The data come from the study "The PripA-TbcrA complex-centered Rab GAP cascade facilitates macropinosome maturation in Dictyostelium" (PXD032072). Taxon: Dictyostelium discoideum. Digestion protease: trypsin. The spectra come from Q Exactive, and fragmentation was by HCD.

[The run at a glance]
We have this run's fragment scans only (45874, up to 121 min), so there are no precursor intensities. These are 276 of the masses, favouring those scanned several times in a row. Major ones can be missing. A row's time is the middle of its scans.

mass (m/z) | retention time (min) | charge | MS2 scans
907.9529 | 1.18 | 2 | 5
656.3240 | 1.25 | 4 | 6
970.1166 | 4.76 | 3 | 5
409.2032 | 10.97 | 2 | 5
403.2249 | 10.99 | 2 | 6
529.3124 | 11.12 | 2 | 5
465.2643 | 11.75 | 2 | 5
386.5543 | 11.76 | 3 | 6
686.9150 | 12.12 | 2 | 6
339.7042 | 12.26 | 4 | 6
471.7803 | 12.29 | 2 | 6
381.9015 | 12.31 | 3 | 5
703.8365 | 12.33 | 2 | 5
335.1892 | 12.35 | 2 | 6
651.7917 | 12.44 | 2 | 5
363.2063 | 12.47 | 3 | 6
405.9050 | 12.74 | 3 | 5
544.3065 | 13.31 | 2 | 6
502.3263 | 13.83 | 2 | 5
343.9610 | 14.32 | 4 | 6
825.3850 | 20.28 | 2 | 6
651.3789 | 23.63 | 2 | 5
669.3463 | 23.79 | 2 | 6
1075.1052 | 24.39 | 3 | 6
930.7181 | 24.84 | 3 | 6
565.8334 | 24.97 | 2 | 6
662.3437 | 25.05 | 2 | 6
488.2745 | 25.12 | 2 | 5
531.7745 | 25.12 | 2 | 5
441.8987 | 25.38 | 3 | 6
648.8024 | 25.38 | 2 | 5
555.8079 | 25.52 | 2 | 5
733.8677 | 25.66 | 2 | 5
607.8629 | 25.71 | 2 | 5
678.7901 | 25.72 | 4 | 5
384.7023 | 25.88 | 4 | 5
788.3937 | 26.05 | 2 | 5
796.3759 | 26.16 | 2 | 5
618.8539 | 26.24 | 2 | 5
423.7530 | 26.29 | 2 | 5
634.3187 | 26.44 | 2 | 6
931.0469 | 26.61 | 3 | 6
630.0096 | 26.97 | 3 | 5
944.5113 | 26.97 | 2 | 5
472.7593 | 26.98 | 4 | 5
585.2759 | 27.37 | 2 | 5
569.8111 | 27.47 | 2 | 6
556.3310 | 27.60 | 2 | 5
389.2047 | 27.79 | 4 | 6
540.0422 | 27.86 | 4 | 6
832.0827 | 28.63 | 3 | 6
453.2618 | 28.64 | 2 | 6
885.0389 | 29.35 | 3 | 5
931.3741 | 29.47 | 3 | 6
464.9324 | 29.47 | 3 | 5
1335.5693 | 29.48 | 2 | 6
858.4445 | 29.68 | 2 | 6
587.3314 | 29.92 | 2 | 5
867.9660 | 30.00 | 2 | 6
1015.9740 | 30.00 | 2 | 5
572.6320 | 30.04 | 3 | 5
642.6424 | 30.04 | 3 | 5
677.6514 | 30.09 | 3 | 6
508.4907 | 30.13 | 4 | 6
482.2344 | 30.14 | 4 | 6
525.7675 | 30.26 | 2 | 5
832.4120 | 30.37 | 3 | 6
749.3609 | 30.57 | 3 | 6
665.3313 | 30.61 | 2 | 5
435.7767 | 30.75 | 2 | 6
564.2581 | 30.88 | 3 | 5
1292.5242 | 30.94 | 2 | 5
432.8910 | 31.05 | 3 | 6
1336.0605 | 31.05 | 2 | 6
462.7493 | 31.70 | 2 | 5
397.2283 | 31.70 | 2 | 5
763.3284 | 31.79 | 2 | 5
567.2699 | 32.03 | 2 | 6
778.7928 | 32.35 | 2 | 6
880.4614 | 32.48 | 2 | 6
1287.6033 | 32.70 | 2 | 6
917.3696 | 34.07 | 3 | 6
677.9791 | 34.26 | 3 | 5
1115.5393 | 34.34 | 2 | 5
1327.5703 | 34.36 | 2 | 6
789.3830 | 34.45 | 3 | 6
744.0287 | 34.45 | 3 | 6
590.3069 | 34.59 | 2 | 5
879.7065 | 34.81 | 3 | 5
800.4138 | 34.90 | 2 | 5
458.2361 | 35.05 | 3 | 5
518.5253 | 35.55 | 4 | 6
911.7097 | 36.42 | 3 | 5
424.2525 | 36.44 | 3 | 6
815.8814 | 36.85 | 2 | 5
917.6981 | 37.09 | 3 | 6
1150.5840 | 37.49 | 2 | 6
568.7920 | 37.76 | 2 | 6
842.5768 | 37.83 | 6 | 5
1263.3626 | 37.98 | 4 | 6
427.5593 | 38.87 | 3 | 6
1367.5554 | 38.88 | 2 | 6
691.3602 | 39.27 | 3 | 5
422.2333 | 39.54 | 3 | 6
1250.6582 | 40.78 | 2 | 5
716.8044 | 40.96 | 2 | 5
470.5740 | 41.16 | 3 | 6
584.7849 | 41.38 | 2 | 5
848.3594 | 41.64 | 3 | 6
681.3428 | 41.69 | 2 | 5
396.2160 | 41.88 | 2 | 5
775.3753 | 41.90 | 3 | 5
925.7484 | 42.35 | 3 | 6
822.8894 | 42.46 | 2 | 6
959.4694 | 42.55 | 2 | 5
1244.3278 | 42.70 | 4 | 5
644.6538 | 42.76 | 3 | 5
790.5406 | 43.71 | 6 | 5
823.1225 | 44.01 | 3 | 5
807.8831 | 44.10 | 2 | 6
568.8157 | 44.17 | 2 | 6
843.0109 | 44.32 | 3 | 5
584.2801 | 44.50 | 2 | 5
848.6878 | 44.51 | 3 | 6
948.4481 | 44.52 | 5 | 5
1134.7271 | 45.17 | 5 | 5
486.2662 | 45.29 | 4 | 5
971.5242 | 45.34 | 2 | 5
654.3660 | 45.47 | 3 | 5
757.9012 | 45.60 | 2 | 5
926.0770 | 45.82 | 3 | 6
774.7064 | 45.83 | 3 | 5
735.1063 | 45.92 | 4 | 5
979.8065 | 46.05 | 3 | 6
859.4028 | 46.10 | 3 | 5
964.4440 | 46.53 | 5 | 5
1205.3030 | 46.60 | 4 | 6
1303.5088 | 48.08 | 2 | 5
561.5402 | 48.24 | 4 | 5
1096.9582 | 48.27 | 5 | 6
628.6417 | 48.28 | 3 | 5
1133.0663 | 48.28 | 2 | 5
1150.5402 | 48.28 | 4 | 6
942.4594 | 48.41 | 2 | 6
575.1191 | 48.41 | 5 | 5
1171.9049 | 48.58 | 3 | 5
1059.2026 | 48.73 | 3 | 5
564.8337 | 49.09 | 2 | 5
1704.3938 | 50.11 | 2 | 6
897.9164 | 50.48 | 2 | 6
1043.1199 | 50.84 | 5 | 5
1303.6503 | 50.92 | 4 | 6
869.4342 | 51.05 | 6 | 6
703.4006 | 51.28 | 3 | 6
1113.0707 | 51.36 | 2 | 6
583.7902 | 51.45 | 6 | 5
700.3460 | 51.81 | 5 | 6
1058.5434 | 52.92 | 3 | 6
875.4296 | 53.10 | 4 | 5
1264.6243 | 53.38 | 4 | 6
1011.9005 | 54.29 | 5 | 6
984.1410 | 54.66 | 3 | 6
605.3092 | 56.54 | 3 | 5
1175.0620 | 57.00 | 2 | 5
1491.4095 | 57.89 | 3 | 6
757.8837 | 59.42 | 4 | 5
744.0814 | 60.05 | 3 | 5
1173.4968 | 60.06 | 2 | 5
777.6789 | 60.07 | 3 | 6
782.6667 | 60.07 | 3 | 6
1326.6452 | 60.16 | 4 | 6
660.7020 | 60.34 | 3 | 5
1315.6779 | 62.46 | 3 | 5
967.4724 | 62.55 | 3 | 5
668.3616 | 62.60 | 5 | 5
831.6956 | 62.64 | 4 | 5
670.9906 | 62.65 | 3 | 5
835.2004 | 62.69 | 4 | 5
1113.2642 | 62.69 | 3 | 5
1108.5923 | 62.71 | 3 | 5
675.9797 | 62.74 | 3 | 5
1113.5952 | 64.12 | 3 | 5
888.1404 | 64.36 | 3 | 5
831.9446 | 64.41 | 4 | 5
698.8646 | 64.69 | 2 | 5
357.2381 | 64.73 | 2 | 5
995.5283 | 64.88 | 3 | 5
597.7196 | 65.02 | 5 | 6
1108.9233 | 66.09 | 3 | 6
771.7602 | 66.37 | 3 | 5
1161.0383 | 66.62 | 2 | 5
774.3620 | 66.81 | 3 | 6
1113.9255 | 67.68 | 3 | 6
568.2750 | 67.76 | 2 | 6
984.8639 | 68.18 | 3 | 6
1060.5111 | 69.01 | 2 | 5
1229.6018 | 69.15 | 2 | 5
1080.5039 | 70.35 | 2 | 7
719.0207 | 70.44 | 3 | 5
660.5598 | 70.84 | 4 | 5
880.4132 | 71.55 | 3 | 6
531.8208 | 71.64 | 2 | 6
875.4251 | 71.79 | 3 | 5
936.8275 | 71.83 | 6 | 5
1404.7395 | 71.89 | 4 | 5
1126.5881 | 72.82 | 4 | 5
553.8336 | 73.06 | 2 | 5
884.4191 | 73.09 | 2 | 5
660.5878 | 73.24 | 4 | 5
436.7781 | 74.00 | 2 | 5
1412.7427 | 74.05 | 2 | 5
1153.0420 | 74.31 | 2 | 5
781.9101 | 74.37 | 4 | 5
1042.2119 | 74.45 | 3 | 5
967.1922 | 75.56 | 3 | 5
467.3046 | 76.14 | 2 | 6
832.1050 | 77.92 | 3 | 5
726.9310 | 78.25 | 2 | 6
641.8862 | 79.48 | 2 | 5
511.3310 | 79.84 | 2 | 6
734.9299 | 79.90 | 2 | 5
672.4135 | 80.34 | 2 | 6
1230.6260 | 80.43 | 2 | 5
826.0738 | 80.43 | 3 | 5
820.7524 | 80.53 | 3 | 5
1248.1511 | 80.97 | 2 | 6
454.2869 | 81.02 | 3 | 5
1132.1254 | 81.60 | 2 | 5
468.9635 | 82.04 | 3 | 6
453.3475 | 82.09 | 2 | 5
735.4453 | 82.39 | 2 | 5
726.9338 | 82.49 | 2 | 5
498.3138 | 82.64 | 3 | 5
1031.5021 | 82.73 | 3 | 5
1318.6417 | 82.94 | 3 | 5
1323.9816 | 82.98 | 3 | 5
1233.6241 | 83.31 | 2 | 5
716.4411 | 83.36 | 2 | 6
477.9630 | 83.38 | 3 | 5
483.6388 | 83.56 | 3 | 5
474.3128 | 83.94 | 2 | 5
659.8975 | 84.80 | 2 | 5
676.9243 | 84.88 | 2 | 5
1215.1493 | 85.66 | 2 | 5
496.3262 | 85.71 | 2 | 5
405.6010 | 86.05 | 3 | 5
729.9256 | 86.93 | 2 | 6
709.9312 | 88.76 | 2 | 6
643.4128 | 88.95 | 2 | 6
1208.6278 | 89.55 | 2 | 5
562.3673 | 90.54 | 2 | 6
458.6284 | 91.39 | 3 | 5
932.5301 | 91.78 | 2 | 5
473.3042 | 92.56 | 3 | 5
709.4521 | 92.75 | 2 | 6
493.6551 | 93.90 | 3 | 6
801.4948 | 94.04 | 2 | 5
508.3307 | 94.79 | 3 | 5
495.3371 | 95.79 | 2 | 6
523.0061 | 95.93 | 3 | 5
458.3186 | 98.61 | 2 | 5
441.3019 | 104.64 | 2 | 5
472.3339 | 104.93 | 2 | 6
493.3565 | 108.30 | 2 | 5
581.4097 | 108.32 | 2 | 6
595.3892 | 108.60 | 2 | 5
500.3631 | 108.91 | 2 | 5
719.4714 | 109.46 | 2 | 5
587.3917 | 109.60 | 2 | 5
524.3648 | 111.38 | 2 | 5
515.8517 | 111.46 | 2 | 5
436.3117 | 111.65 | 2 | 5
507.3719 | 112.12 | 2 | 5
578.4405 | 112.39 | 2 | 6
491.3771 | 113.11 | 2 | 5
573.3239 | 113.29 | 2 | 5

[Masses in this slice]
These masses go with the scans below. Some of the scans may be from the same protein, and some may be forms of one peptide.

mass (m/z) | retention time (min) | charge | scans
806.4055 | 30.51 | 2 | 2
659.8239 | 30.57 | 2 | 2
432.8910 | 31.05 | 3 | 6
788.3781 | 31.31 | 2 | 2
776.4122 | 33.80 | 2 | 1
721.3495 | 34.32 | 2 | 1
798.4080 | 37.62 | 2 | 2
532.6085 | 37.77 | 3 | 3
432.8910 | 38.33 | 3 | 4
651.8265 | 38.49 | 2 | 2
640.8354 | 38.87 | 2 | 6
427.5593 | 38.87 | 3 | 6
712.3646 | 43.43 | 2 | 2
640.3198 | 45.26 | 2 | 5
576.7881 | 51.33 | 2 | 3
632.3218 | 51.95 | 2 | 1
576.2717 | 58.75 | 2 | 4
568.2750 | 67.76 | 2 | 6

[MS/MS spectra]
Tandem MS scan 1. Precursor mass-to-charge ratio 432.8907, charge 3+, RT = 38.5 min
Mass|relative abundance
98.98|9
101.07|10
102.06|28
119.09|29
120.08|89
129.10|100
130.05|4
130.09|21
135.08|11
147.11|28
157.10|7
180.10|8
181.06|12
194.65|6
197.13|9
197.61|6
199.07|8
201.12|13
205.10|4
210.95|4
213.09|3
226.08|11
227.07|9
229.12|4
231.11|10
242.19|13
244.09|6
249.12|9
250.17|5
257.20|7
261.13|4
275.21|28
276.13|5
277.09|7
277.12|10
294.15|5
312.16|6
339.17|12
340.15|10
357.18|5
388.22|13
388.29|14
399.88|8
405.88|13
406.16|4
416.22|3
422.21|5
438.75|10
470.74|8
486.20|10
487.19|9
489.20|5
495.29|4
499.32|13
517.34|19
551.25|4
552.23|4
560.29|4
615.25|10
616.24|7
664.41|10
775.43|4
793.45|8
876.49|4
Rank 1: QDLM[Oxidation]EFEIKK, probability 0.99
Protein: PH domain-containing protein DDB_G0275795 (DDB_G0275795, Q1ZXL0)
Peaks accounted for: 101.07: a1 | 102.06: imm. E | 120.08: imm. F | 129.10: y1-H2O | 130.09: y1-NH3 | 147.11: y1 | 194.65: y3^2 | 201.12: int DL-CO | 226.08: b2-H2O | 227.07: b2-NH3 | 229.12: int DL | 242.19: int IK | 244.09: b2 | 249.12: int EF-CO | 250.17: y4-H2O^2 | 257.20: y2-H2O | 261.13: int LM[Oxidation] | 275.21: y2 | 277.09: int M[Oxidation]E | 277.12: int EF | 339.17: b3-H2O | 340.15: b3-NH3 | 357.18: b3 | 388.22: y6-H2O^2 | 388.29: y3 | 406.16: int EFE | 438.75: y7-CH4SO^2 | 470.74: y7^2 | 486.20: b4-H2O | 487.19: b4-NH3 | 499.32: y4-H2O | 517.34: y4 | 615.25: b5-H2O | 664.41: y5 | 775.43: y6-H2O | 793.45: y6 | 876.49: y7-CH4SO

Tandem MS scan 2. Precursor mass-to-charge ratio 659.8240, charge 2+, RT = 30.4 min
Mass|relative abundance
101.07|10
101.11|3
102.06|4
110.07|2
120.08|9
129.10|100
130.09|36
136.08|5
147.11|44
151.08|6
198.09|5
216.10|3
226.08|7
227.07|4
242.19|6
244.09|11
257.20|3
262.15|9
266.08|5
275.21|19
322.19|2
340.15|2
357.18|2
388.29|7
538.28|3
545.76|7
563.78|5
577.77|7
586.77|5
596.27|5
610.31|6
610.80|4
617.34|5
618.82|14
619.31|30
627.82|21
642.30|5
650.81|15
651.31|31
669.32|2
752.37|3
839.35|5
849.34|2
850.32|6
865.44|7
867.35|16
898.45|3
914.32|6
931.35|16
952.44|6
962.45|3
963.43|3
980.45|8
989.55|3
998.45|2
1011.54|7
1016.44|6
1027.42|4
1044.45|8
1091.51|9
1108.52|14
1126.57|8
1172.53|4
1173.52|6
Compared with scan 1, this peptide measures about 21.98 Da heavier. Recurring here: scan 1's b2, b3, y1, y2 and y3.
Rank 1: QDLM[Oxidation]EFEIKK with a sodium ion in place of a proton (+21.982 Da) (unlocalised), probability 0.90
Protein: PH domain-containing protein DDB_G0275795 (DDB_G0275795, Q1ZXL0)
Peaks accounted for: 101.07: a1 | 101.11: imm. K | 102.06: imm. E | 120.08: imm. F | 129.10: y1-H2O | 130.09: y1-NH3 | 147.11: y1 | 216.10: a2 | 226.08: b2-H2O | 227.07: b2-NH3 | 242.19: int IK | 244.09: b2 | 257.20: y2-H2O | 275.21: y2 | 340.15: b3-NH3 | 357.18: b3 | 388.29: y3 | 538.28: y8^2 | 577.77: b9-H2O^2 | 586.77: b9^2 | 627.82: precursor-CH4SO^2 | 650.81: precursor-H2O^2 | 651.31: precursor-NH3^2 | 867.35: b7-CH4SO | 914.32: b7-NH3 | 931.35: b7 | 1126.57: y9-CH4SO | 1172.53: b9

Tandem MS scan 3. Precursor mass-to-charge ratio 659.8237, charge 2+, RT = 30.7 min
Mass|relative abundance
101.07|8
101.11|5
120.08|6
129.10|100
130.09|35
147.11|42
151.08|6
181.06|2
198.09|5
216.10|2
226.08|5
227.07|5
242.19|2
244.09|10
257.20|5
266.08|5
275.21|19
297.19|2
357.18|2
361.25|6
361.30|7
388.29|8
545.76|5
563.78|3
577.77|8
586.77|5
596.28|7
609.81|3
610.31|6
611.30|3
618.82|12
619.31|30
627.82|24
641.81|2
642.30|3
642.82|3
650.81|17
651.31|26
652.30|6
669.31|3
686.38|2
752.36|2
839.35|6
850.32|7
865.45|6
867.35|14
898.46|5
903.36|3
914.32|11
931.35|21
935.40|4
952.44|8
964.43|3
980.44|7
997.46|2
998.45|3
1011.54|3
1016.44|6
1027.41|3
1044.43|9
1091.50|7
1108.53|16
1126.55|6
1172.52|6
Same precursor as scan 2 and at about the same time. A modification may sit on another residue here, which would move the fragments between the two sites. The peaks in common include scan 2's b2, b3, b7, b9, b9^2, y1, y2 and y3.
Rank 1: QDLM[Oxidation]EFEIKK and a sodium ion in place of a proton (+21.982 Da), position not fixed by the fragments, probability 0.90
Protein: PH domain-containing protein DDB_G0275795 (DDB_G0275795, Q1ZXL0)
Peaks accounted for: 101.07: a1 | 101.11: imm. K | 120.08: imm. F | 129.10: y1-H2O | 130.09: y1-NH3 | 147.11: y1 | 216.10: a2 | 226.08: b2-H2O | 227.07: b2-NH3 | 242.19: int IK | 244.09: b2 | 257.20: y2-H2O | 275.21: y2 | 357.18: b3 | 388.29: y3 | 577.77: b9-H2O^2 | 586.77: b9^2 | 627.82: precursor-CH4SO^2 | 650.81: precursor-H2O^2 | 651.31: precursor-NH3^2 | 686.38: y5 | 867.35: b7-CH4SO | 898.46: y7-CH4SO | 903.36: a7 | 914.32: b7-NH3 | 931.35: b7 | 980.44: b8-CH4SO | 1011.54: y8-CH4SO | 1016.44: a8 | 1027.41: b8-NH3 | 1044.43: b8 | 1108.53: b9-CH4SO | 1172.52: b9

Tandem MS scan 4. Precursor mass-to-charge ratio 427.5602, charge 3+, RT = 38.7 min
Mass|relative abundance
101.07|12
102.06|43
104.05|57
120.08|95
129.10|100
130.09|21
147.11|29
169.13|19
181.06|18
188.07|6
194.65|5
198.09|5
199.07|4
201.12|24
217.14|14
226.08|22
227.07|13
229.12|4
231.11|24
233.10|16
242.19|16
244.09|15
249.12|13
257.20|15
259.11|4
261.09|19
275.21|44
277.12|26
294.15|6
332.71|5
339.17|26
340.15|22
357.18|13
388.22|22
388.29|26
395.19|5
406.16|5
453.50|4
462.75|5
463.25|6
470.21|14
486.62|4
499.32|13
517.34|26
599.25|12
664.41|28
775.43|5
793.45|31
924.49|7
Relative to scan 1, this peptide measures about 15.99 Da lighter. Shared peaks include that scan's b3, y1, y2, y3, y3^2, y4, y5 and y6. Shifted by that mass, divided by the ion's charge: scan 1's y7^2 to 462.75.
Rank 1: QDLMEFEIKK, probability 0.99
Protein: PH domain-containing protein DDB_G0275795 (DDB_G0275795, Q1ZXL0)
Peaks accounted for: 101.07: a1 | 102.06: imm. E | 104.05: imm. M | 120.08: imm. F | 129.10: y1-H2O | 130.09: y1-NH3 | 147.11: y1 | 194.65: y3^2 | 201.12: int DL-CO | 226.08: b2-H2O | 227.07: b2-NH3 | 229.12: int DL | 233.10: int ME-CO | 242.19: int IK | 244.09: b2 | 249.12: int EF-CO | 257.20: y2-H2O | 259.11: int EF-H2O | 261.09: int ME | 275.21: y2 | 277.12: int EF | 332.71: y5^2 | 339.17: b3-H2O | 340.15: b3-NH3 | 357.18: b3 | 388.22: y6-H2O^2 | 388.29: y3 | 406.16: int EFE | 462.75: y7^2 | 463.25: y7^2 iso1 | 470.21: b4-H2O | 499.32: y4-H2O | 517.34: y4 | 599.25: b5-H2O | 664.41: y5 | 775.43: y6-H2O | 793.45: y6 | 924.49: y7

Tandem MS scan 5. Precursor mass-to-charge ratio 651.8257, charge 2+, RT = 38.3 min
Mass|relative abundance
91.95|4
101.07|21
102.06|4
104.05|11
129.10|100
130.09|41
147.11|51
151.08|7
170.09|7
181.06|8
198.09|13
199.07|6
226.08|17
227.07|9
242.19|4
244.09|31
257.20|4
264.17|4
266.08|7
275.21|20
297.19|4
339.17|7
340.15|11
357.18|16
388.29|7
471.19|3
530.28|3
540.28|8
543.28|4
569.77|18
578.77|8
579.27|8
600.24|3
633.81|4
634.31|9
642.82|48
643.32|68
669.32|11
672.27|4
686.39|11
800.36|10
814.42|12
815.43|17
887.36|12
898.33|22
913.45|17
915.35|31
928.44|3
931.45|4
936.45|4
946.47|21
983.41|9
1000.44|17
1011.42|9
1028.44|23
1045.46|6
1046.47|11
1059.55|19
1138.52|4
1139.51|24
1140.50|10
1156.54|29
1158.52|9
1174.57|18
Relative to scan 3, this peptide measures about 16.00 Da lighter. Shared peaks include scan 3's b2, b3, y1, y2, y3 and y5. Moved by the same mass, divided by the ion's charge: scan 3's b7 to 915.35, b8 to 1028.44, b9 to 1156.54, b9^2 to 578.77.
Rank 1: QDLMEFEIKK and a sodium ion in place of a proton (+21.982 Da), position not fixed by the fragments, probability 0.90
Protein: PH domain-containing protein DDB_G0275795 (DDB_G0275795, Q1ZXL0)
Peaks accounted for: 101.07: a1 | 102.06: imm. E | 104.05: imm. M | 129.10: y1-H2O | 130.09: y1-NH3 | 147.11: y1 | 226.08: b2-H2O | 227.07: b2-NH3 | 242.19: int IK | 244.09: b2 | 257.20: y2-H2O | 275.21: y2 | 339.17: b3-H2O | 340.15: b3-NH3 | 357.18: b3 | 388.29: y3 | 471.19: b4-NH3 | 530.28: y8^2 | 540.28: int FE[Cation:Na]IK | 569.77: b9-H2O^2 | 578.77: b9^2 | 579.27: y9-NH3^2 | 600.24: b5-NH3 | 642.82: precursor-H2O^2 | 643.32: precursor-NH3^2 | 686.39: y5 | 815.43: y6 | 887.36: a7 | 898.33: b7-NH3 | 915.35: b7 | 946.47: y7 | 1000.44: a8 | 1011.42: b8-NH3 | 1028.44: b8 | 1059.55: y8 | 1138.52: b9-H2O | 1139.51: b9-NH3 | 1156.54: b9 | 1174.57: y9

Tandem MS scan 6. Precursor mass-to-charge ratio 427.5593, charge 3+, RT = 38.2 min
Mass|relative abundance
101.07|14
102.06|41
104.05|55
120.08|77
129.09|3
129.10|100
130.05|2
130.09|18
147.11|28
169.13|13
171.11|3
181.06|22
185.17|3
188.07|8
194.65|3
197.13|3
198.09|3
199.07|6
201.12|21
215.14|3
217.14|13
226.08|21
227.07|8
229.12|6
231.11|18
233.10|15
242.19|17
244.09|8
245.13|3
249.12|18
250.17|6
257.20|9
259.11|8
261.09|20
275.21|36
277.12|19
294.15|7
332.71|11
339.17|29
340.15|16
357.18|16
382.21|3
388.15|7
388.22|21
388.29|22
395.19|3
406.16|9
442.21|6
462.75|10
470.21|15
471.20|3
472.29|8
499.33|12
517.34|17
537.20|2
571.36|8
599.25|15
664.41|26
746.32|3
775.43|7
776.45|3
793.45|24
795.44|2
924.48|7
Same precursor as scan 4. Shared peaks include scan 4's y3, y3^2, y4, y5, y5^2, y6, y7 and y7^2.
Rank 1: QDLMEFEIKK, probability 0.99
Protein: PH domain-containing protein DDB_G0275795 (DDB_G0275795, Q1ZXL0)
Peaks accounted for: 101.07: a1 | 102.06: imm. E | 104.05: imm. M | 120.08: imm. F | 129.10: y1-H2O | 130.09: y1-NH3 | 147.11: y1 | 194.65: y3^2 | 201.12: int DL-CO | 217.14: int LM-CO | 226.08: b2-H2O | 227.07: b2-NH3 | 229.12: int DL | 233.10: int ME-CO | 242.19: int IK | 244.09: b2 | 245.13: int LM | 249.12: int EF-CO | 250.17: y4-H2O^2 | 257.20: y2-H2O | 259.11: int EF-H2O | 261.09: int ME | 275.21: y2 | 277.12: int EF | 332.71: y5^2 | 339.17: b3-H2O | 340.15: b3-NH3 | 357.18: b3 | 388.15: int EFE-H2O | 388.22: y6-H2O^2 | 388.29: y3 | 406.16: int EFE | 462.75: y7^2 | 470.21: b4-H2O | 499.33: y4-H2O | 517.34: y4 | 599.25: b5-H2O | 664.41: y5 | 746.32: b6-H2O | 775.43: y6-H2O | 793.45: y6 | 924.48: y7

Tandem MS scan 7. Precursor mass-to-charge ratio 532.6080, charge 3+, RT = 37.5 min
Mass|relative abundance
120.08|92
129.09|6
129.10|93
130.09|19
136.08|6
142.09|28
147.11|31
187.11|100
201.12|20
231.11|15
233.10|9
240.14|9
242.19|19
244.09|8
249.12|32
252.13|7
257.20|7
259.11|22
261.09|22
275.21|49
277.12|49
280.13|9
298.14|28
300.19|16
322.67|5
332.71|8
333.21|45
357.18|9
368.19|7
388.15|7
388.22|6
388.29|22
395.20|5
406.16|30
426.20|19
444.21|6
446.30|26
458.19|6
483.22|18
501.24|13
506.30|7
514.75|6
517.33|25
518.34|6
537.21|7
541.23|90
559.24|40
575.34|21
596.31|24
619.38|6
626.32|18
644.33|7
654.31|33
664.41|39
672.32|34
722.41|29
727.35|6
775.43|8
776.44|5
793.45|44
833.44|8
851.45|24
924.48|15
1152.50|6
Compared with scan 4, this peptide measures about 315.14 Da heavier. Recurring here: scan 4's y1, y2, y3, y4, y5, y5^2, y6 and y7. Moved by the same mass: scan 4's b2 to 559.24 (b4 here), b3 to 672.32 (b5 here).
Rank 1: EK[Carboxymethyl]QDLMEFEIKK, probability 0.70 / something unlisted, probability 0.30
Protein: PH domain-containing protein DDB_G0275795 (DDB_G0275795, Q1ZXL0), if the peptide is right
Peaks accounted for: 120.08: imm. F | 129.10: y1-H2O | 130.09: y1-NH3 | 147.11: y1 | 233.10: int ME-CO | 242.19: int IK | 244.09: int QD | 249.12: int EF-CO | 257.20: y2-H2O | 259.11: int EF-H2O | 261.09: int ME | 275.21: y2 | 277.12: int EF | 298.14: b2-H2O | 332.71: y5^2 | 357.18: int QDL | 388.15: int EFE-H2O | 388.22: y6-H2O^2 | 388.29: y3 | 406.16: int EFE | 426.20: b3-H2O | 444.21: b3 | 458.19: b7-NH3^2 | 517.33: y4 | 537.21: int MEFE | 541.23: b4-H2O | 559.24: b4 | 654.31: b5-H2O | 664.41: y5 | 672.32: b5 | 775.43: y6-H2O | 793.45: y6 | 924.48: y7

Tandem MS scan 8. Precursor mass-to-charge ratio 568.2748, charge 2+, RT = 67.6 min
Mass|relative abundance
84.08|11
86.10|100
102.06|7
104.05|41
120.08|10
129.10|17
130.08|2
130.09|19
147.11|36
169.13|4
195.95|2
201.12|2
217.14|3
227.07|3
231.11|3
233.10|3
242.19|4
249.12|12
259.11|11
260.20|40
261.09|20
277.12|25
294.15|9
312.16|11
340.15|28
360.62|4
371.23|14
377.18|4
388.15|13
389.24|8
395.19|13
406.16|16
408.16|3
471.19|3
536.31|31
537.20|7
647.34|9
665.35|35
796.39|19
Rank 1: [Gln->pyro-Glu]-QDLMEFEIK, probability 0.99
Protein: PH domain-containing protein DDB_G0275795 (DDB_G0275795, Q1ZXL0)
Peaks accounted for: 84.08: imm. K-NH3 | 86.10: imm. L/I | 102.06: imm. E | 104.05: imm. M | 120.08: imm. F | 129.10: y1-H2O | 130.09: y1-NH3 | 147.11: y1 | 227.07: b2 | 233.10: int ME-CO | 242.19: y2-H2O | 249.12: int EF-CO | 259.11: int EF-H2O | 260.20: y2 | 261.09: int ME | 277.12: int EF | 312.16: a3 | 340.15: b3 | 371.23: y3-H2O | 388.15: int EFE-H2O | 389.24: y3 | 406.16: int EFE | 408.16: int MEF | 471.19: b4 | 536.31: y4 | 537.20: int MEFE | 647.34: y5-H2O | 665.35: y5 | 796.39: y6

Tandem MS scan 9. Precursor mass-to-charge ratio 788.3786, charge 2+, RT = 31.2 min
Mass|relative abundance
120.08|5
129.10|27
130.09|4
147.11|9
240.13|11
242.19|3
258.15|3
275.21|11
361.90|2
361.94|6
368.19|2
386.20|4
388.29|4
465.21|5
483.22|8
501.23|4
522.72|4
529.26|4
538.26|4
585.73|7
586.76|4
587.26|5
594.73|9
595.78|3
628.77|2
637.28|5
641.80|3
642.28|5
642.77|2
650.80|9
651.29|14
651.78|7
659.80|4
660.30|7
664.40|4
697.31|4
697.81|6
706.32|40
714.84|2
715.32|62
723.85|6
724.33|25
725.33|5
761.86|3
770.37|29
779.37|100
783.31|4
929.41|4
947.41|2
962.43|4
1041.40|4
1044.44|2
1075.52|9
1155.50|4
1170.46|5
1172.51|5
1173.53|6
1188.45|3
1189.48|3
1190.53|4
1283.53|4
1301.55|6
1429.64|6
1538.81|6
Compared with scan 4, the neutral mass is about 295.08 Da heavier. Shared peaks include that scan's y1, y2, y3 and y5.
Rank 1: EKQDLMEFEIKK plus a calcium ion in place of two protons (+37.947 Da), site not determined, probability 0.90
Protein: PH domain-containing protein DDB_G0275795 (DDB_G0275795, Q1ZXL0)
Peaks accounted for: 120.08: imm. F | 129.10: y1-H2O | 130.09: y1-NH3 | 147.11: y1 | 240.13: b2-H2O | 242.19: int IK | 258.15: b2 | 275.21: y2 | 368.19: b3-H2O | 386.20: b3 | 388.29: y3 | 483.22: b4-H2O | 501.23: b4 | 529.26: y8-H2O^2 | 538.26: y8^2 | 585.73: b9-H2O^2 | 587.26: y9-NH3^2 | 594.73: b9^2 | 595.78: y9^2 | 650.80: y10-H2O^2 | 651.29: y10-NH3^2 | 659.80: y10^2 | 664.40: y5 | 706.32: b11-H2O^2 | 714.84: y11-H2O^2 | 715.32: b11^2 | 723.85: y11^2 | 779.37: precursor-H2O^2 | 962.43: y7 | 1041.40: b8-H2O | 1075.52: y8 | 1170.46: b9-H2O | 1172.51: y9-H2O | 1173.53: y9-NH3 | 1188.45: b9 | 1190.53: y9 | 1283.53: b10-H2O | 1301.55: b10 | 1429.64: b11

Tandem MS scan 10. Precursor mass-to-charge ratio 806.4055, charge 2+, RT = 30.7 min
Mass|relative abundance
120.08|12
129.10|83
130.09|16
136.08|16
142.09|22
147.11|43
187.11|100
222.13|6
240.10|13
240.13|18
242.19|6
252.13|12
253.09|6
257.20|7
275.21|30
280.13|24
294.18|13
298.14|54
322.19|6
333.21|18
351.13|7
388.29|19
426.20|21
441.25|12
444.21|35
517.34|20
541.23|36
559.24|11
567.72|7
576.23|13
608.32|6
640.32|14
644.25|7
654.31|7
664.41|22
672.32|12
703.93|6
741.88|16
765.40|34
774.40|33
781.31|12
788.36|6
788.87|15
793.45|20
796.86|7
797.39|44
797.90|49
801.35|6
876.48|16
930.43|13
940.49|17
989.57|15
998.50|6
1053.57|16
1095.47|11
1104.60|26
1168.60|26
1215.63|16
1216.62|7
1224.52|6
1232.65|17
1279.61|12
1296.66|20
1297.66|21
Relative to scan 1, this peptide measures about 315.15 Da heavier. The peaks in common include that scan's y1, y2, y3, y4, y5 and y6. Shifted by that mass: scan 1's b2 to 559.24 (b4 here), b3 to 672.32 (b5 here).
Rank 1: EK[Carboxymethyl]QDLM[Oxidation]EFEIKK, probability 0.75 / something unlisted, probability 0.25
Protein: PH domain-containing protein DDB_G0275795 (DDB_G0275795, Q1ZXL0), if the peptide is right
Peaks accounted for: 120.08: imm. F | 129.10: y1-H2O | 130.09: y1-NH3 | 147.11: y1 | 242.19: int IK | 257.20: y2-H2O | 275.21: y2 | 298.14: b2-H2O | 388.29: y3 | 426.20: b3-H2O | 444.21: b3 | 517.34: y4 | 541.23: b4-H2O | 559.24: b4 | 640.32: y10-NH3^2 | 654.31: b5-H2O | 664.41: y5 | 672.32: b5 | 741.88: y11^2 | 774.40: precursor-CH4SO^2 | 793.45: y6 | 797.39: precursor-H2O^2 | 797.90: precursor-NH3^2 | 801.35: b6-H2O | 876.48: y7-CH4SO | 940.49: y7 | 989.57: y8-CH4SO | 1053.57: y8 | 1095.47: b8 | 1104.60: y9-CH4SO | 1168.60: y9 | 1224.52: b9 | 1296.66: y10 | 1297.66: y10 iso1

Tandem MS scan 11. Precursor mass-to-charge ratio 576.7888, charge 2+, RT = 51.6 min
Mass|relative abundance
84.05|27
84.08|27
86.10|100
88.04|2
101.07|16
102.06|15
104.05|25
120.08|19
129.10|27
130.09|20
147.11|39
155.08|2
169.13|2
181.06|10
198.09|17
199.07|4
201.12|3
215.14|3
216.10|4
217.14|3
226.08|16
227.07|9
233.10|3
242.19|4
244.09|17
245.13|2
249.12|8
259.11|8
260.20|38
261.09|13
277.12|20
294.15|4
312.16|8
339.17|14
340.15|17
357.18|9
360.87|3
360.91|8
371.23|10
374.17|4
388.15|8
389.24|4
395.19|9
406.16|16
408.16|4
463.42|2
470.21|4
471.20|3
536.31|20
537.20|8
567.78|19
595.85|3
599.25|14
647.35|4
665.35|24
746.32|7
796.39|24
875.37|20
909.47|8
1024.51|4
Against scan 8, this peptide measures about 17.03 Da heavier. Recurring here: scan 8's y1, y2, y3, y4, y5 and y6. Moved by the same mass: scan 8's b2 to 244.09, b3 to 357.18.
Rank 1: QDLMEFEIK, probability 0.99
Protein: PH domain-containing protein DDB_G0275795 (DDB_G0275795, Q1ZXL0)
Peaks accounted for: 84.05: imm. E-H2O | 84.08: imm. K-NH3 | 86.10: imm. L/I | 88.04: imm. D | 101.07: a1 | 102.06: imm. E | 104.05: imm. M | 120.08: imm. F | 129.10: y1-H2O | 130.09: y1-NH3 | 147.11: y1 | 216.10: a2 | 217.14: int LM-CO | 226.08: b2-H2O | 227.07: b2-NH3 | 233.10: int ME-CO | 242.19: y2-H2O | 244.09: b2 | 245.13: int LM | 249.12: int EF-CO | 259.11: int EF-H2O | 260.20: y2 | 261.09: int ME | 277.12: int EF | 339.17: b3-H2O | 340.15: b3-NH3 | 357.18: b3 | 371.23: y3-H2O | 374.17: int LME | 388.15: int EFE-H2O | 389.24: y3 | 406.16: int EFE | 408.16: int MEF | 470.21: b4-H2O | 471.20: b4-NH3 | 536.31: y4 | 537.20: int MEFE | 567.78: precursor-H2O^2 | 599.25: b5-H2O | 647.35: y5-H2O | 665.35: y5 | 746.32: b6-H2O | 796.39: y6 | 875.37: b7-H2O | 909.47: y7 | 1024.51: y8

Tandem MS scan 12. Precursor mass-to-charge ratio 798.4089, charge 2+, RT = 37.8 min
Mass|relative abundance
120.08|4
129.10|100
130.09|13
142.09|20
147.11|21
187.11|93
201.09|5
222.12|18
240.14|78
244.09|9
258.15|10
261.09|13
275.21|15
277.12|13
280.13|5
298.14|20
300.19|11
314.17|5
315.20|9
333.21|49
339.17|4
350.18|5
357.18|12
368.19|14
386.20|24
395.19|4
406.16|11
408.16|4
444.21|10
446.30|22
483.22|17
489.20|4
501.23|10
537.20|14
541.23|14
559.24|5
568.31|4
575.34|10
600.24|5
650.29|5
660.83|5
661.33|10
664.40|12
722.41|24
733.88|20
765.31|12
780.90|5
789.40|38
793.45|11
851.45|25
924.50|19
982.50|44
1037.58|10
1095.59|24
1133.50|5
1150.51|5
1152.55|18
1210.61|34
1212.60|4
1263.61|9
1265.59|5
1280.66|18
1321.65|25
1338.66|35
Compared with scan 9, this peptide measures about 20.06 Da heavier. Recurring here: that scan's b2, b3, b4 and y1. Moved by the same mass, divided by the ion's charge: that scan's y7 to 982.50, y8 to 1095.59, y9 to 1210.61, y11^2 to 733.88.
Rank 1: EKQDLMEFEIK[Carboxymethyl]K, probability 0.75 / something unlisted, probability 0.25
Protein: PH domain-containing protein DDB_G0275795 (DDB_G0275795, Q1ZXL0), if the peptide is right
Peaks accounted for: 120.08: imm. F | 129.10: y1-H2O | 130.09: y1-NH3 | 147.11: y1 | 240.14: b2-H2O | 244.09: int QD | 258.15: b2 | 261.09: int ME | 277.12: int EF | 300.19: int IK[Carboxymethyl] | 315.20: y2-H2O | 333.21: y2 | 357.18: int QDL | 368.19: b3-H2O | 386.20: b3 | 406.16: int EFE | 408.16: int MEF | 446.30: y3 | 483.22: b4-H2O | 489.20: int DLME | 501.23: b4 | 537.20: int MEFE | 575.34: y4 | 660.83: y10-H2O^2 | 661.33: y10-NH3^2 | 722.41: y5 | 733.88: y11^2 | 789.40: precursor-H2O^2 | 851.45: y6 | 982.50: y7 | 1095.59: y8 | 1133.50: b9-NH3 | 1150.51: b9 | 1210.61: y9 | 1321.65: y10-NH3 | 1338.66: y10

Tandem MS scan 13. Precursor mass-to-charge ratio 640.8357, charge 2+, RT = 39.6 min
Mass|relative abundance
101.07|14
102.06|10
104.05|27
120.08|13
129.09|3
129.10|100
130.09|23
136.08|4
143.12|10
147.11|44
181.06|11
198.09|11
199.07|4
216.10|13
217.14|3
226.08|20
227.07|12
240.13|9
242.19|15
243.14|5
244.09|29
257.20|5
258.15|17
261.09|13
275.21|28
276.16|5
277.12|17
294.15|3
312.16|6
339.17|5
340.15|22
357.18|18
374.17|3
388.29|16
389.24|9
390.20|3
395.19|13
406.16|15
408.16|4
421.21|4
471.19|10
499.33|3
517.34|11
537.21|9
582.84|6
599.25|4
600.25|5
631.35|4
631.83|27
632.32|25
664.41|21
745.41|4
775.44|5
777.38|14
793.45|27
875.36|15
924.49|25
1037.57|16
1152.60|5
Same neutral mass as scan 6, in a different charge state. Shared peaks include scan 6's b3, y1, y2, y3, y4, y5, y6 and y7.
Rank 1: QDLMEFEIKK, probability 0.99
Protein: PH domain-containing protein DDB_G0275795 (DDB_G0275795, Q1ZXL0)
Peaks accounted for: 101.07: a1 | 102.06: imm. E | 104.05: imm. M | 120.08: imm. F | 129.10: y1-H2O | 130.09: y1-NH3 | 147.11: y1 | 216.10: a2 | 226.08: b2-H2O | 227.07: b2-NH3 | 242.19: int IK | 243.14: int EI | 244.09: b2 | 257.20: y2-H2O | 261.09: int ME | 275.21: y2 | 277.12: int EF | 339.17: b3-H2O | 340.15: b3-NH3 | 357.18: b3 | 374.17: int LME | 388.29: y3 | 390.20: int FEI | 406.16: int EFE | 471.19: b4-NH3 | 499.33: y4-H2O | 517.34: y4 | 599.25: b5-H2O | 631.83: precursor-H2O^2 | 632.32: precursor-NH3^2 | 664.41: y5 | 775.44: y6-H2O | 793.45: y6 | 875.36: b7-H2O | 924.49: y7 | 1037.57: y8 | 1152.60: y9

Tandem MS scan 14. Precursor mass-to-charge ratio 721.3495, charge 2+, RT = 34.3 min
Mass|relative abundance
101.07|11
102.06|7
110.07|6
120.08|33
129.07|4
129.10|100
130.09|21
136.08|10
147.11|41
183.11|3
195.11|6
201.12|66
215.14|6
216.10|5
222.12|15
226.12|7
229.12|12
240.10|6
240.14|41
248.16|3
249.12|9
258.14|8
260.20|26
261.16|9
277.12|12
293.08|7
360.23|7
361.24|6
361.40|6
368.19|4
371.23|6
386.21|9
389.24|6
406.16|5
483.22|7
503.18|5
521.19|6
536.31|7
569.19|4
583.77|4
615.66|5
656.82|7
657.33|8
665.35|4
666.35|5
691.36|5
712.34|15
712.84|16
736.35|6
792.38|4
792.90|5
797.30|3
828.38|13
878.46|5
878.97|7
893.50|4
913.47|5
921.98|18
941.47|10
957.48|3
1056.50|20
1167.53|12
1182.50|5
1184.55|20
Compared with scan 11, the neutral mass is about 289.12 Da heavier. Recurring here: that scan's y1, y2, y3, y4 and y5.
Rank 1: EKQDLM[Dioxidation]EFEIK, probability 0.90
Protein: PH domain-containing protein DDB_G0275795 (DDB_G0275795, Q1ZXL0)
Peaks accounted for: 101.07: imm. Q | 102.06: a1 | 120.08: imm. F | 129.10: y1-H2O | 130.09: y1-NH3 | 147.11: y1 | 201.12: int DL-CO | 229.12: int DL | 240.14: b2-H2O | 249.12: int LM[Dioxidation]-CO | 258.14: b2 | 260.20: y2 | 277.12: int LM[Dioxidation] | 293.08: int M[Dioxidation]E | 368.19: b3-H2O | 371.23: y3-H2O | 386.21: b3 | 389.24: y3 | 406.16: int LM[Dioxidation]E | 483.22: b4-H2O | 521.19: int DLM[Dioxidation]E | 536.31: y4 | 569.19: int M[Dioxidation]EFE | 583.77: y9-H2O^2 | 656.82: y10^2 | 657.33: y10^2 iso1 | 665.35: y5 | 712.34: precursor-H2O^2 | 712.84: precursor-H2O^2 iso1 | 828.38: y6 | 941.47: y7 | 1056.50: y8 | 1167.53: y9-NH3 | 1182.50: b9 | 1184.55: y9

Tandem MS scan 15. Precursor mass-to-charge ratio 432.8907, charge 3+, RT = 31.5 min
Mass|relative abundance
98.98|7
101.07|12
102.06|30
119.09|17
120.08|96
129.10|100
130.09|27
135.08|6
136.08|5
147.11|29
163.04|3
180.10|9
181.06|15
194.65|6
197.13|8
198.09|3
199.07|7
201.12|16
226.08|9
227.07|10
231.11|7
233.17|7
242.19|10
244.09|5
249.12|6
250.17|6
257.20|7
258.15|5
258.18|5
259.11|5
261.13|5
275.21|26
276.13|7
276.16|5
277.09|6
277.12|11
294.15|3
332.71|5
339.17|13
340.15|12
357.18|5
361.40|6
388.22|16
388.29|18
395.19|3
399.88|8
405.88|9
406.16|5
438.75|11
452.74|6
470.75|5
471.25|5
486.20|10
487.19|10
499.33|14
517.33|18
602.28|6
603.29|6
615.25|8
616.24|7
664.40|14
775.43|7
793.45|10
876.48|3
Same precursor as scan 1, but 7 min earlier. Recurring here: scan 1's y1, y2, y3, y3^2, y4, y5, y6 and y7^2.
Rank 1: QDLM[Oxidation]EFEIKK, probability 0.99
Protein: PH domain-containing protein DDB_G0275795 (DDB_G0275795, Q1ZXL0)
Peaks accounted for: 101.07: a1 | 102.06: imm. E | 120.08: imm. F | 129.10: y1-H2O | 130.09: y1-NH3 | 147.11: y1 | 194.65: y3^2 | 226.08: b2-H2O | 227.07: b2-NH3 | 242.19: int IK | 244.09: b2 | 249.12: int EF-CO | 250.17: y4-H2O^2 | 257.20: y2-H2O | 258.18: y2-NH3 | 259.11: int EF-H2O | 261.13: int LM[Oxidation] | 275.21: y2 | 277.09: int M[Oxidation]E | 277.12: int EF | 332.71: y5^2 | 339.17: b3-H2O | 340.15: b3-NH3 | 357.18: b3 | 388.22: y6-H2O^2 | 388.29: y3 | 406.16: int EFE | 438.75: y7-CH4SO^2 | 470.75: y7^2 | 471.25: y7^2 iso1 | 486.20: b4-H2O | 487.19: b4-NH3 | 499.33: y4-H2O | 517.33: y4 | 615.25: b5-H2O | 616.24: b5-NH3 | 664.40: y5 | 775.43: y6-H2O | 793.45: y6

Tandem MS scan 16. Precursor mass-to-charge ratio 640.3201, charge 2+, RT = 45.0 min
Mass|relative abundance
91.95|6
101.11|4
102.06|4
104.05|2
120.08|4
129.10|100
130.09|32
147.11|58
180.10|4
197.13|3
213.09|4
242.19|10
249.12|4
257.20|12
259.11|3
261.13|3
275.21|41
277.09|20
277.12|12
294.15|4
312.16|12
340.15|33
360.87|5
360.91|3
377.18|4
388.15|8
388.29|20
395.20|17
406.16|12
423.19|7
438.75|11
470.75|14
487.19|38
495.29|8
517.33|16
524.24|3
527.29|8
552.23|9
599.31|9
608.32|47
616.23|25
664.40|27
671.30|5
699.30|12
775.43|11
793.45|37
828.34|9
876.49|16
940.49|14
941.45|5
Against scan 1, this peptide measures about 17.02 Da lighter. The peaks in common include that scan's y1, y2, y3, y4, y5, y6 and y7^2. Moved by the same mass: scan 1's b3 to 340.15.
Rank 1: [Gln->pyro-Glu]-QDLM[Oxidation]EFEIKK, probability 0.99
Protein: PH domain-containing protein DDB_G0275795 (DDB_G0275795, Q1ZXL0)
Peaks accounted for: 101.11: imm. K | 102.06: imm. E | 104.05: imm. M | 120.08: imm. F | 129.10: y1-H2O | 130.09: y1-NH3 | 147.11: y1 | 242.19: int IK | 249.12: int EF-CO | 257.20: y2-H2O | 259.11: int EF-H2O | 261.13: int LM[Oxidation] | 275.21: y2 | 277.09: int M[Oxidation]E | 277.12: int EF | 312.16: a3 | 340.15: b3 | 388.15: int EFE-H2O | 388.29: y3 | 406.16: int EFE | 423.19: b4-CH4SO | 438.75: y7-CH4SO^2 | 470.75: y7^2 | 487.19: b4 | 495.29: y8-CH4SO^2 | 517.33: y4 | 527.29: y8^2 | 552.23: b5-CH4SO | 608.32: precursor-CH4SO^2 | 616.23: b5 | 664.40: y5 | 699.30: b6-CH4SO | 775.43: y6-H2O | 793.45: y6 | 876.49: y7-CH4SO | 940.49: y7

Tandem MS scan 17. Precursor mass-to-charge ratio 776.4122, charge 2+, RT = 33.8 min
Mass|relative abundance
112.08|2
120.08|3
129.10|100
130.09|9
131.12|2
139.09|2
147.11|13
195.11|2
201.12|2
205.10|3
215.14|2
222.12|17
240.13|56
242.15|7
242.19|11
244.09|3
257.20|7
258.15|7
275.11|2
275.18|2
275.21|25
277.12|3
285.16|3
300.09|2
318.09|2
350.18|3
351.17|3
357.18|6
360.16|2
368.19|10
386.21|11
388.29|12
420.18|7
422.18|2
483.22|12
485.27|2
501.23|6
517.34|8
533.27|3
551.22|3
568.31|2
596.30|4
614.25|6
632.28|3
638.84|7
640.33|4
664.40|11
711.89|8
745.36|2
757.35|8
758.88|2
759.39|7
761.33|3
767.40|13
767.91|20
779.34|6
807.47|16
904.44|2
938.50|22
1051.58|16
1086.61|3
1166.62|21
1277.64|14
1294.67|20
Compared with scan 9, this peptide measures about 23.93 Da lighter. Recurring here: that scan's b2, b3, b4, y1, y2, y3 and y5. Moved by the same mass, divided by the ion's charge: that scan's y7 to 938.50, y8 to 1051.58, y9 to 1166.62, y11^2 to 711.89.
Rank 1: EKQDLME[Methyl]FEIKK, probability 0.90
Protein: PH domain-containing protein DDB_G0275795 (DDB_G0275795, Q1ZXL0)
Peaks accounted for: 120.08: imm. F | 129.10: y1-H2O | 130.09: y1-NH3 | 147.11: y1 | 240.13: b2-H2O | 242.19: int IK | 244.09: int QD | 257.20: y2-H2O | 258.15: b2 | 275.11: int ME[Methyl] | 275.21: y2 | 277.12: int FE | 357.18: int QDL | 360.16: int DLM | 368.19: b3-H2O | 386.21: b3 | 388.29: y3 | 420.18: int E[Methyl]FE | 422.18: int ME[Methyl]F | 483.22: b4-H2O | 485.27: int KQDL | 501.23: b4 | 517.34: y4 | 551.22: int ME[Methyl]FE | 596.30: b5-H2O | 638.84: y10-H2O^2 | 664.40: y5 | 711.89: y11^2 | 745.36: b6 | 767.40: precursor-H2O^2 | 767.91: precursor-H2O^2 iso1 | 807.47: y6 | 938.50: y7 | 1051.58: y8 | 1166.62: y9 | 1277.64: y10-NH3 | 1294.67: y10

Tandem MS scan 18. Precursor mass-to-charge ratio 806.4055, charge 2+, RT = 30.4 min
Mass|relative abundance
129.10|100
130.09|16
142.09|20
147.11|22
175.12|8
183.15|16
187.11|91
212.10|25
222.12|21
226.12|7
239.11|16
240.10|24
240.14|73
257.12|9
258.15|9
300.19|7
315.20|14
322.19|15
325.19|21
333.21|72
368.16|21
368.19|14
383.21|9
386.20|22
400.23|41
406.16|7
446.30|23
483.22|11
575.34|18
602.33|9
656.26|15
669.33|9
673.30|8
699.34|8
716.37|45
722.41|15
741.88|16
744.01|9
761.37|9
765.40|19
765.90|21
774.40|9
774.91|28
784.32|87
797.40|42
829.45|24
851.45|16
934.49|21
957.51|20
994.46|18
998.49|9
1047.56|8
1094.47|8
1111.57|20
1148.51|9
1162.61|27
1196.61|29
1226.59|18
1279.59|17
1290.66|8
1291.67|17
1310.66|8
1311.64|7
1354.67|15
Compared with scan 9, the neutral mass is about 36.05 Da heavier. Shared peaks include that scan's b2, b3 and y1. Moved by the same mass, divided by the ion's charge: that scan's y7 to 998.49, y8 to 1111.57, y11^2 to 741.88.
Rank 1: EKQDLM[Oxidation]EFEIK[Carboxymethyl]K, probability 0.75 / something unlisted, probability 0.25
Protein: PH domain-containing protein DDB_G0275795 (DDB_G0275795, Q1ZXL0), if the peptide is right
Peaks accounted for: 129.10: y1-H2O | 130.09: y1-NH3 | 147.11: y1 | 240.14: b2-H2O | 258.15: b2 | 315.20: y2-H2O | 333.21: y2 | 368.19: b3-H2O | 386.20: b3 | 406.16: int EFE | 446.30: y3 | 483.22: b4-H2O | 575.34: y4 | 669.33: y10-NH3^2 | 722.41: y5 | 741.88: y11^2 | 774.40: precursor-CH4SO^2 | 797.40: precursor-H2O^2 | 851.45: y6 | 934.49: y7-CH4SO | 998.49: y7 | 1111.57: y8 | 1148.51: b9-H2O | 1162.61: y9-CH4SO | 1279.59: b10 | 1290.66: y10-CH4SO | 1354.67: y10

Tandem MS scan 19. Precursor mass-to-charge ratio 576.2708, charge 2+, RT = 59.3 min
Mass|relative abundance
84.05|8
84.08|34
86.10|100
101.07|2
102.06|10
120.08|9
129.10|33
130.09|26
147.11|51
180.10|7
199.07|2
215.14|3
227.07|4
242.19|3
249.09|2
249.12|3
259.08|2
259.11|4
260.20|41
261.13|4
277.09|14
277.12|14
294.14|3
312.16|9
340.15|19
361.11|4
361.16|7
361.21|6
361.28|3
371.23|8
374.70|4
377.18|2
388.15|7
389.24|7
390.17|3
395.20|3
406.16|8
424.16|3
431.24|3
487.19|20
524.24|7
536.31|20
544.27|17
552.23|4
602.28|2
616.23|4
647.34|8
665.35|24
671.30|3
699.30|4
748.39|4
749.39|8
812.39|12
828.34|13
Relative to scan 8, the neutral mass is about 15.99 Da heavier. Recurring here: scan 8's b2, b3, y1, y2, y3, y4 and y5. Shifted by that mass: that scan's b4 to 487.19, y6 to 812.39.
Rank 1: [Gln->pyro-Glu]-QDLM[Oxidation]EFEIK, probability 0.99
Protein: PH domain-containing protein DDB_G0275795 (DDB_G0275795, Q1ZXL0)
Peaks accounted for: 84.05: a1 | 84.08: imm. K-NH3 | 86.10: imm. L/I | 101.07: imm. Q | 102.06: imm. E | 120.08: imm. F | 129.10: y1-H2O | 130.09: y1-NH3 | 147.11: y1 | 199.07: a2 | 227.07: b2 | 242.19: y2-H2O | 249.12: int EF-CO | 259.08: int M[Oxidation]E-H2O | 259.11: int EF-H2O | 260.20: y2 | 261.13: int LM[Oxidation] | 277.09: int M[Oxidation]E | 277.12: int EF | 312.16: a3 | 340.15: b3 | 371.23: y3-H2O | 388.15: int EFE-H2O | 389.24: y3 | 390.17: int LM[Oxidation]E | 406.16: int EFE | 424.16: int M[Oxidation]EF | 487.19: b4 | 536.31: y4 | 544.27: precursor-CH4SO^2 | 552.23: b5-CH4SO | 616.23: b5 | 647.34: y5-H2O | 665.35: y5 | 699.30: b6-CH4SO | 748.39: y6-CH4SO | 812.39: y6 | 828.34: b7-CH4SO

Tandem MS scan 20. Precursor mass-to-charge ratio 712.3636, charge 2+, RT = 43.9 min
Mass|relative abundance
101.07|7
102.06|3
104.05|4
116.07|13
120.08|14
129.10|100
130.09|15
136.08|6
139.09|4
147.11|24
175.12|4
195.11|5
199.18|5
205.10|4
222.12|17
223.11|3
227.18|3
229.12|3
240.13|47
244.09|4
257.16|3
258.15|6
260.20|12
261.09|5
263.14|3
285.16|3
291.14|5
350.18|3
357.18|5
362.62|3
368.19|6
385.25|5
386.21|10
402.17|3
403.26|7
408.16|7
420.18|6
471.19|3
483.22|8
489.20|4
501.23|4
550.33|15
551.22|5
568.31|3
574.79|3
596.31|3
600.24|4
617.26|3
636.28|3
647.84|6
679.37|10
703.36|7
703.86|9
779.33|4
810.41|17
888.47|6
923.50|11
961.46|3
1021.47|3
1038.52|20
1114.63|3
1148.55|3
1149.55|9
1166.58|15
Relative to scan 17, this peptide measures about 128.10 Da lighter. Recurring here: that scan's b2, b3, b4 and y1. Moved by the same mass: that scan's y3 to 260.20 (y2 here), y6 to 679.37 (y5 here), y7 to 810.41 (y6 here), y8 to 923.50 (y7 here), y9 to 1038.52 (y8 here).
Rank 1: EKQDLMEFE[Methyl]IK, probability 0.90
Protein: PH domain-containing protein DDB_G0275795 (DDB_G0275795, Q1ZXL0)
Peaks accounted for: 101.07: imm. Q | 102.06: a1 | 104.05: imm. M | 120.08: imm. F | 129.10: y1-H2O | 130.09: y1-NH3 | 147.11: y1 | 229.12: int DL | 240.13: b2-H2O | 244.09: int QD | 257.16: int KQ | 258.15: b2 | 260.20: y2 | 261.09: int ME | 263.14: int FE[Methyl]-CO | 291.14: int FE[Methyl] | 357.18: int QDL | 368.19: b3-H2O | 385.25: y3-H2O | 386.21: b3 | 402.17: int EFE[Methyl]-H2O | 403.26: y3 | 408.16: int MEF | 420.18: int EFE[Methyl] | 483.22: b4-H2O | 489.20: int DLME | 501.23: b4 | 550.33: y4 | 551.22: int MEFE[Methyl] | 574.79: y9-H2O^2 | 596.31: b5-H2O | 647.84: y10^2 | 679.37: y5 | 703.36: precursor-H2O^2 | 703.86: precursor-H2O^2 iso1 | 810.41: y6 | 923.50: y7 | 1021.47: b8 | 1038.52: y8 | 1149.55: y9-NH3 | 1166.58: y9

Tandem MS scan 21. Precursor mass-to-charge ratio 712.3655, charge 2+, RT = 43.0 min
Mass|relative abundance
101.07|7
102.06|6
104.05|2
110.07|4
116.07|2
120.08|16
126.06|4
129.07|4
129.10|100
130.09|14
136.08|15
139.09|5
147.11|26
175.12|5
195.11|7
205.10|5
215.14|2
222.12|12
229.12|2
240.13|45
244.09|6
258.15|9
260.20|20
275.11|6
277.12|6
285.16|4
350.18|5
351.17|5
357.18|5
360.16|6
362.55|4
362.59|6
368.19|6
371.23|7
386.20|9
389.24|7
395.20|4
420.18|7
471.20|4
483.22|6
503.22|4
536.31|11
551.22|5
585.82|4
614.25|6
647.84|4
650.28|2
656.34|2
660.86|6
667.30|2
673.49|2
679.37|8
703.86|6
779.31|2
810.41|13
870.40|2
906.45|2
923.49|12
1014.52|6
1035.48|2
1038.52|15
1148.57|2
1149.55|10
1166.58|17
The same precursor as scan 20. A modification may sit on another residue here, which would move the fragments between the two sites. Recurring here: that scan's y1, y2, y5, y6, y7, y8, y9 and y10^2.
Rank 1: EKQDLME[Methyl]FEIK, probability 0.90
Protein: PH domain-containing protein DDB_G0275795 (DDB_G0275795, Q1ZXL0)
Peaks accounted for: 101.07: imm. Q | 102.06: a1 | 104.05: imm. M | 120.08: imm. F | 129.10: y1-H2O | 130.09: y1-NH3 | 147.11: y1 | 229.12: int DL | 240.13: b2-H2O | 244.09: int QD | 258.15: b2 | 260.20: y2 | 275.11: int ME[Methyl] | 277.12: int FE | 357.18: int QDL | 360.16: int DLM | 368.19: b3-H2O | 371.23: y3-H2O | 386.20: b3 | 389.24: y3 | 420.18: int E[Methyl]FE | 483.22: b4-H2O | 503.22: int DLME[Methyl] | 536.31: y4 | 551.22: int ME[Methyl]FE | 647.84: y10^2 | 679.37: y5 | 703.86: precursor-NH3^2 | 810.41: y6 | 870.40: b7-H2O | 906.45: y7-NH3 | 923.49: y7 | 1035.48: b8 | 1038.52: y8 | 1148.57: y9-H2O | 1149.55: y9-NH3 | 1166.58: y9

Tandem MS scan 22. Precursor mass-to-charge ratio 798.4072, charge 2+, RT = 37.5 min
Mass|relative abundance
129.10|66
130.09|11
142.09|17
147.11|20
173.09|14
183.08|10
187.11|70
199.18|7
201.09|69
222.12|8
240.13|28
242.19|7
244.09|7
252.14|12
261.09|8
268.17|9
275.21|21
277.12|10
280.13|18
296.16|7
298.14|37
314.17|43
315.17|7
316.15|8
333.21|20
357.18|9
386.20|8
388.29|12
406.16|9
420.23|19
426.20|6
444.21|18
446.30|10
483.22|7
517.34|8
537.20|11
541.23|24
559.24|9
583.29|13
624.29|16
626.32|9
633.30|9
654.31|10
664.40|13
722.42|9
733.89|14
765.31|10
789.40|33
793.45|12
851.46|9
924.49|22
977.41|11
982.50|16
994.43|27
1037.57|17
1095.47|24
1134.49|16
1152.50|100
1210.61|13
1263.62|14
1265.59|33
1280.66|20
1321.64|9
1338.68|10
Against scan 9, this peptide measures about 20.06 Da heavier. The peaks in common include that scan's y1, y2, y3 and y5. Moved by the same mass, divided by the ion's charge: scan 9's y11^2 to 733.89.
Rank 1: EK[Carboxymethyl]QDLMEFEIKK, probability 0.75 / something unlisted, probability 0.25
Protein: PH domain-containing protein DDB_G0275795 (DDB_G0275795, Q1ZXL0), if the peptide is right
Peaks accounted for: 129.10: y1-H2O | 130.09: y1-NH3 | 147.11: y1 | 275.21: y2 | 298.14: b2-H2O | 316.15: b2 | 357.18: int QDL | 388.29: y3 | 406.16: int EFE | 426.20: b3-H2O | 444.21: b3 | 517.34: y4 | 537.20: int MEFE | 541.23: b4-H2O | 559.24: b4 | 654.31: b5-H2O | 664.40: y5 | 733.89: y11^2 | 789.40: precursor-H2O^2 | 793.45: y6 | 924.49: y7 | 1037.57: y8 | 1263.62: y10-NH3 | 1280.66: y10

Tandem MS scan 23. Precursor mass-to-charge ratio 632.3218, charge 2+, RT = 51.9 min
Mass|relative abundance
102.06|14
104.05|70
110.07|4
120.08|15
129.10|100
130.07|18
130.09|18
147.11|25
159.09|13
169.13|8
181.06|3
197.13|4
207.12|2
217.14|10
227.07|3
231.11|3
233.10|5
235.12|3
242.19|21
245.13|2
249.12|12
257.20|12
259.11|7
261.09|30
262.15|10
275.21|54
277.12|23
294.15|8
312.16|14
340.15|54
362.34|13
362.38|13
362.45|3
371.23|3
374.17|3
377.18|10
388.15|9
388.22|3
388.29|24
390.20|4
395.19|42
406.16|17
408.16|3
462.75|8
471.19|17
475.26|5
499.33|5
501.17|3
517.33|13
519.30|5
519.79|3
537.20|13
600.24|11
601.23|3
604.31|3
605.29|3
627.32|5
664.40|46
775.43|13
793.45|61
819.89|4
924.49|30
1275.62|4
Relative to scan 16, the neutral mass is about 16.00 Da lighter. The peaks in common include that scan's b3, y1, y2, y3, y4, y5 and y6. Shifted by that mass, divided by the ion's charge: scan 16's b4 to 471.19, b5 to 600.24, y7 to 924.49, y7^2 to 462.75, y8^2 to 519.30.
Rank 1: [Gln->pyro-Glu]-QDLMEFEIKK, probability 0.99
Protein: PH domain-containing protein DDB_G0275795 (DDB_G0275795, Q1ZXL0)
Peaks accounted for: 102.06: imm. E | 104.05: imm. M | 120.08: imm. F | 129.10: y1-H2O | 130.09: y1-NH3 | 147.11: y1 | 217.14: int LM-CO | 227.07: b2 | 233.10: int ME-CO | 242.19: int IK | 245.13: int LM | 249.12: int EF-CO | 257.20: y2-H2O | 259.11: int EF-H2O | 261.09: int ME | 275.21: y2 | 277.12: int EF | 312.16: a3 | 340.15: b3 | 371.23: int EIK | 374.17: int LME | 388.15: int EFE-H2O | 388.22: y6-H2O^2 | 388.29: y3 | 390.20: int FEI | 406.16: int EFE | 408.16: int MEF | 462.75: y7^2 | 471.19: b4 | 499.33: y4-H2O | 517.33: y4 | 519.30: y8^2 | 537.20: int MEFE | 600.24: b5 | 664.40: y5 | 775.43: y6-H2O | 793.45: y6 | 924.49: y7

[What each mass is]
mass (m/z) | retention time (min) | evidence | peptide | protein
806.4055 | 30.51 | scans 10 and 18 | EKQDLM[Oxidation]EFEIK[Carboxymethyl]K (uncertain) | DDB_G0275795, if the peptide is right
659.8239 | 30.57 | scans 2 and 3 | QDLM[Oxidation]EFEIKK, carrying a sodium ion in place of a proton (+21.982 Da) at an undetermined site | DDB_G0275795
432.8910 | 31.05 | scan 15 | QDLM[Oxidation]EFEIKK | DDB_G0275795
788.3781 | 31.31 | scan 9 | EKQDLMEFEIKK plus a calcium ion in place of two protons (+37.947 Da), site not determined | DDB_G0275795
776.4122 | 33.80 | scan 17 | EKQDLME[Methyl]FEIKK | DDB_G0275795
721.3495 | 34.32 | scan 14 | EKQDLM[Dioxidation]EFEIK | DDB_G0275795
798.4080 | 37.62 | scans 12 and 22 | EKQDLMEFEIK[Carboxymethyl]K (uncertain) | DDB_G0275795, if the peptide is right
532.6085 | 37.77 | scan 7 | EK[Carboxymethyl]QDLMEFEIKK (uncertain) | DDB_G0275795, if the peptide is right
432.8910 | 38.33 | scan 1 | QDLM[Oxidation]EFEIKK | DDB_G0275795
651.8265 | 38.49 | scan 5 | QDLMEFEIKK plus a sodium ion in place of a proton (+21.982 Da), site not determined | DDB_G0275795
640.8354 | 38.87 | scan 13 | QDLMEFEIKK | DDB_G0275795
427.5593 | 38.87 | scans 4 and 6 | QDLMEFEIKK | DDB_G0275795
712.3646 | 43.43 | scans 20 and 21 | EKQDLMEFE[Methyl]IK | DDB_G0275795
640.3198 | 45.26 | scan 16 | [Gln->pyro-Glu]-QDLM[Oxidation]EFEIKK | DDB_G0275795
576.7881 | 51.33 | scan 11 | QDLMEFEIK | DDB_G0275795
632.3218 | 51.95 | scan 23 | [Gln->pyro-Glu]-QDLMEFEIKK | DDB_G0275795
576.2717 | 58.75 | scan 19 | [Gln->pyro-Glu]-QDLM[Oxidation]EFEIK | DDB_G0275795
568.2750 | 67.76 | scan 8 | [Gln->pyro-Glu]-QDLMEFEIK | DDB_G0275795

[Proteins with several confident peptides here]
- Scans 1, 2, 3, 4, 5, 6, 8, 9, 11, 13, 14, 15, 16, 17, 19, 20, 21 and 23: 4 peptides of PH domain-containing protein DDB_G0275795 (DDB_G0275795, Q1ZXL0). These scans cover residues 496-507 of its 808 residues. Scans 7, 10, 12, 18 and 22 may belong here too.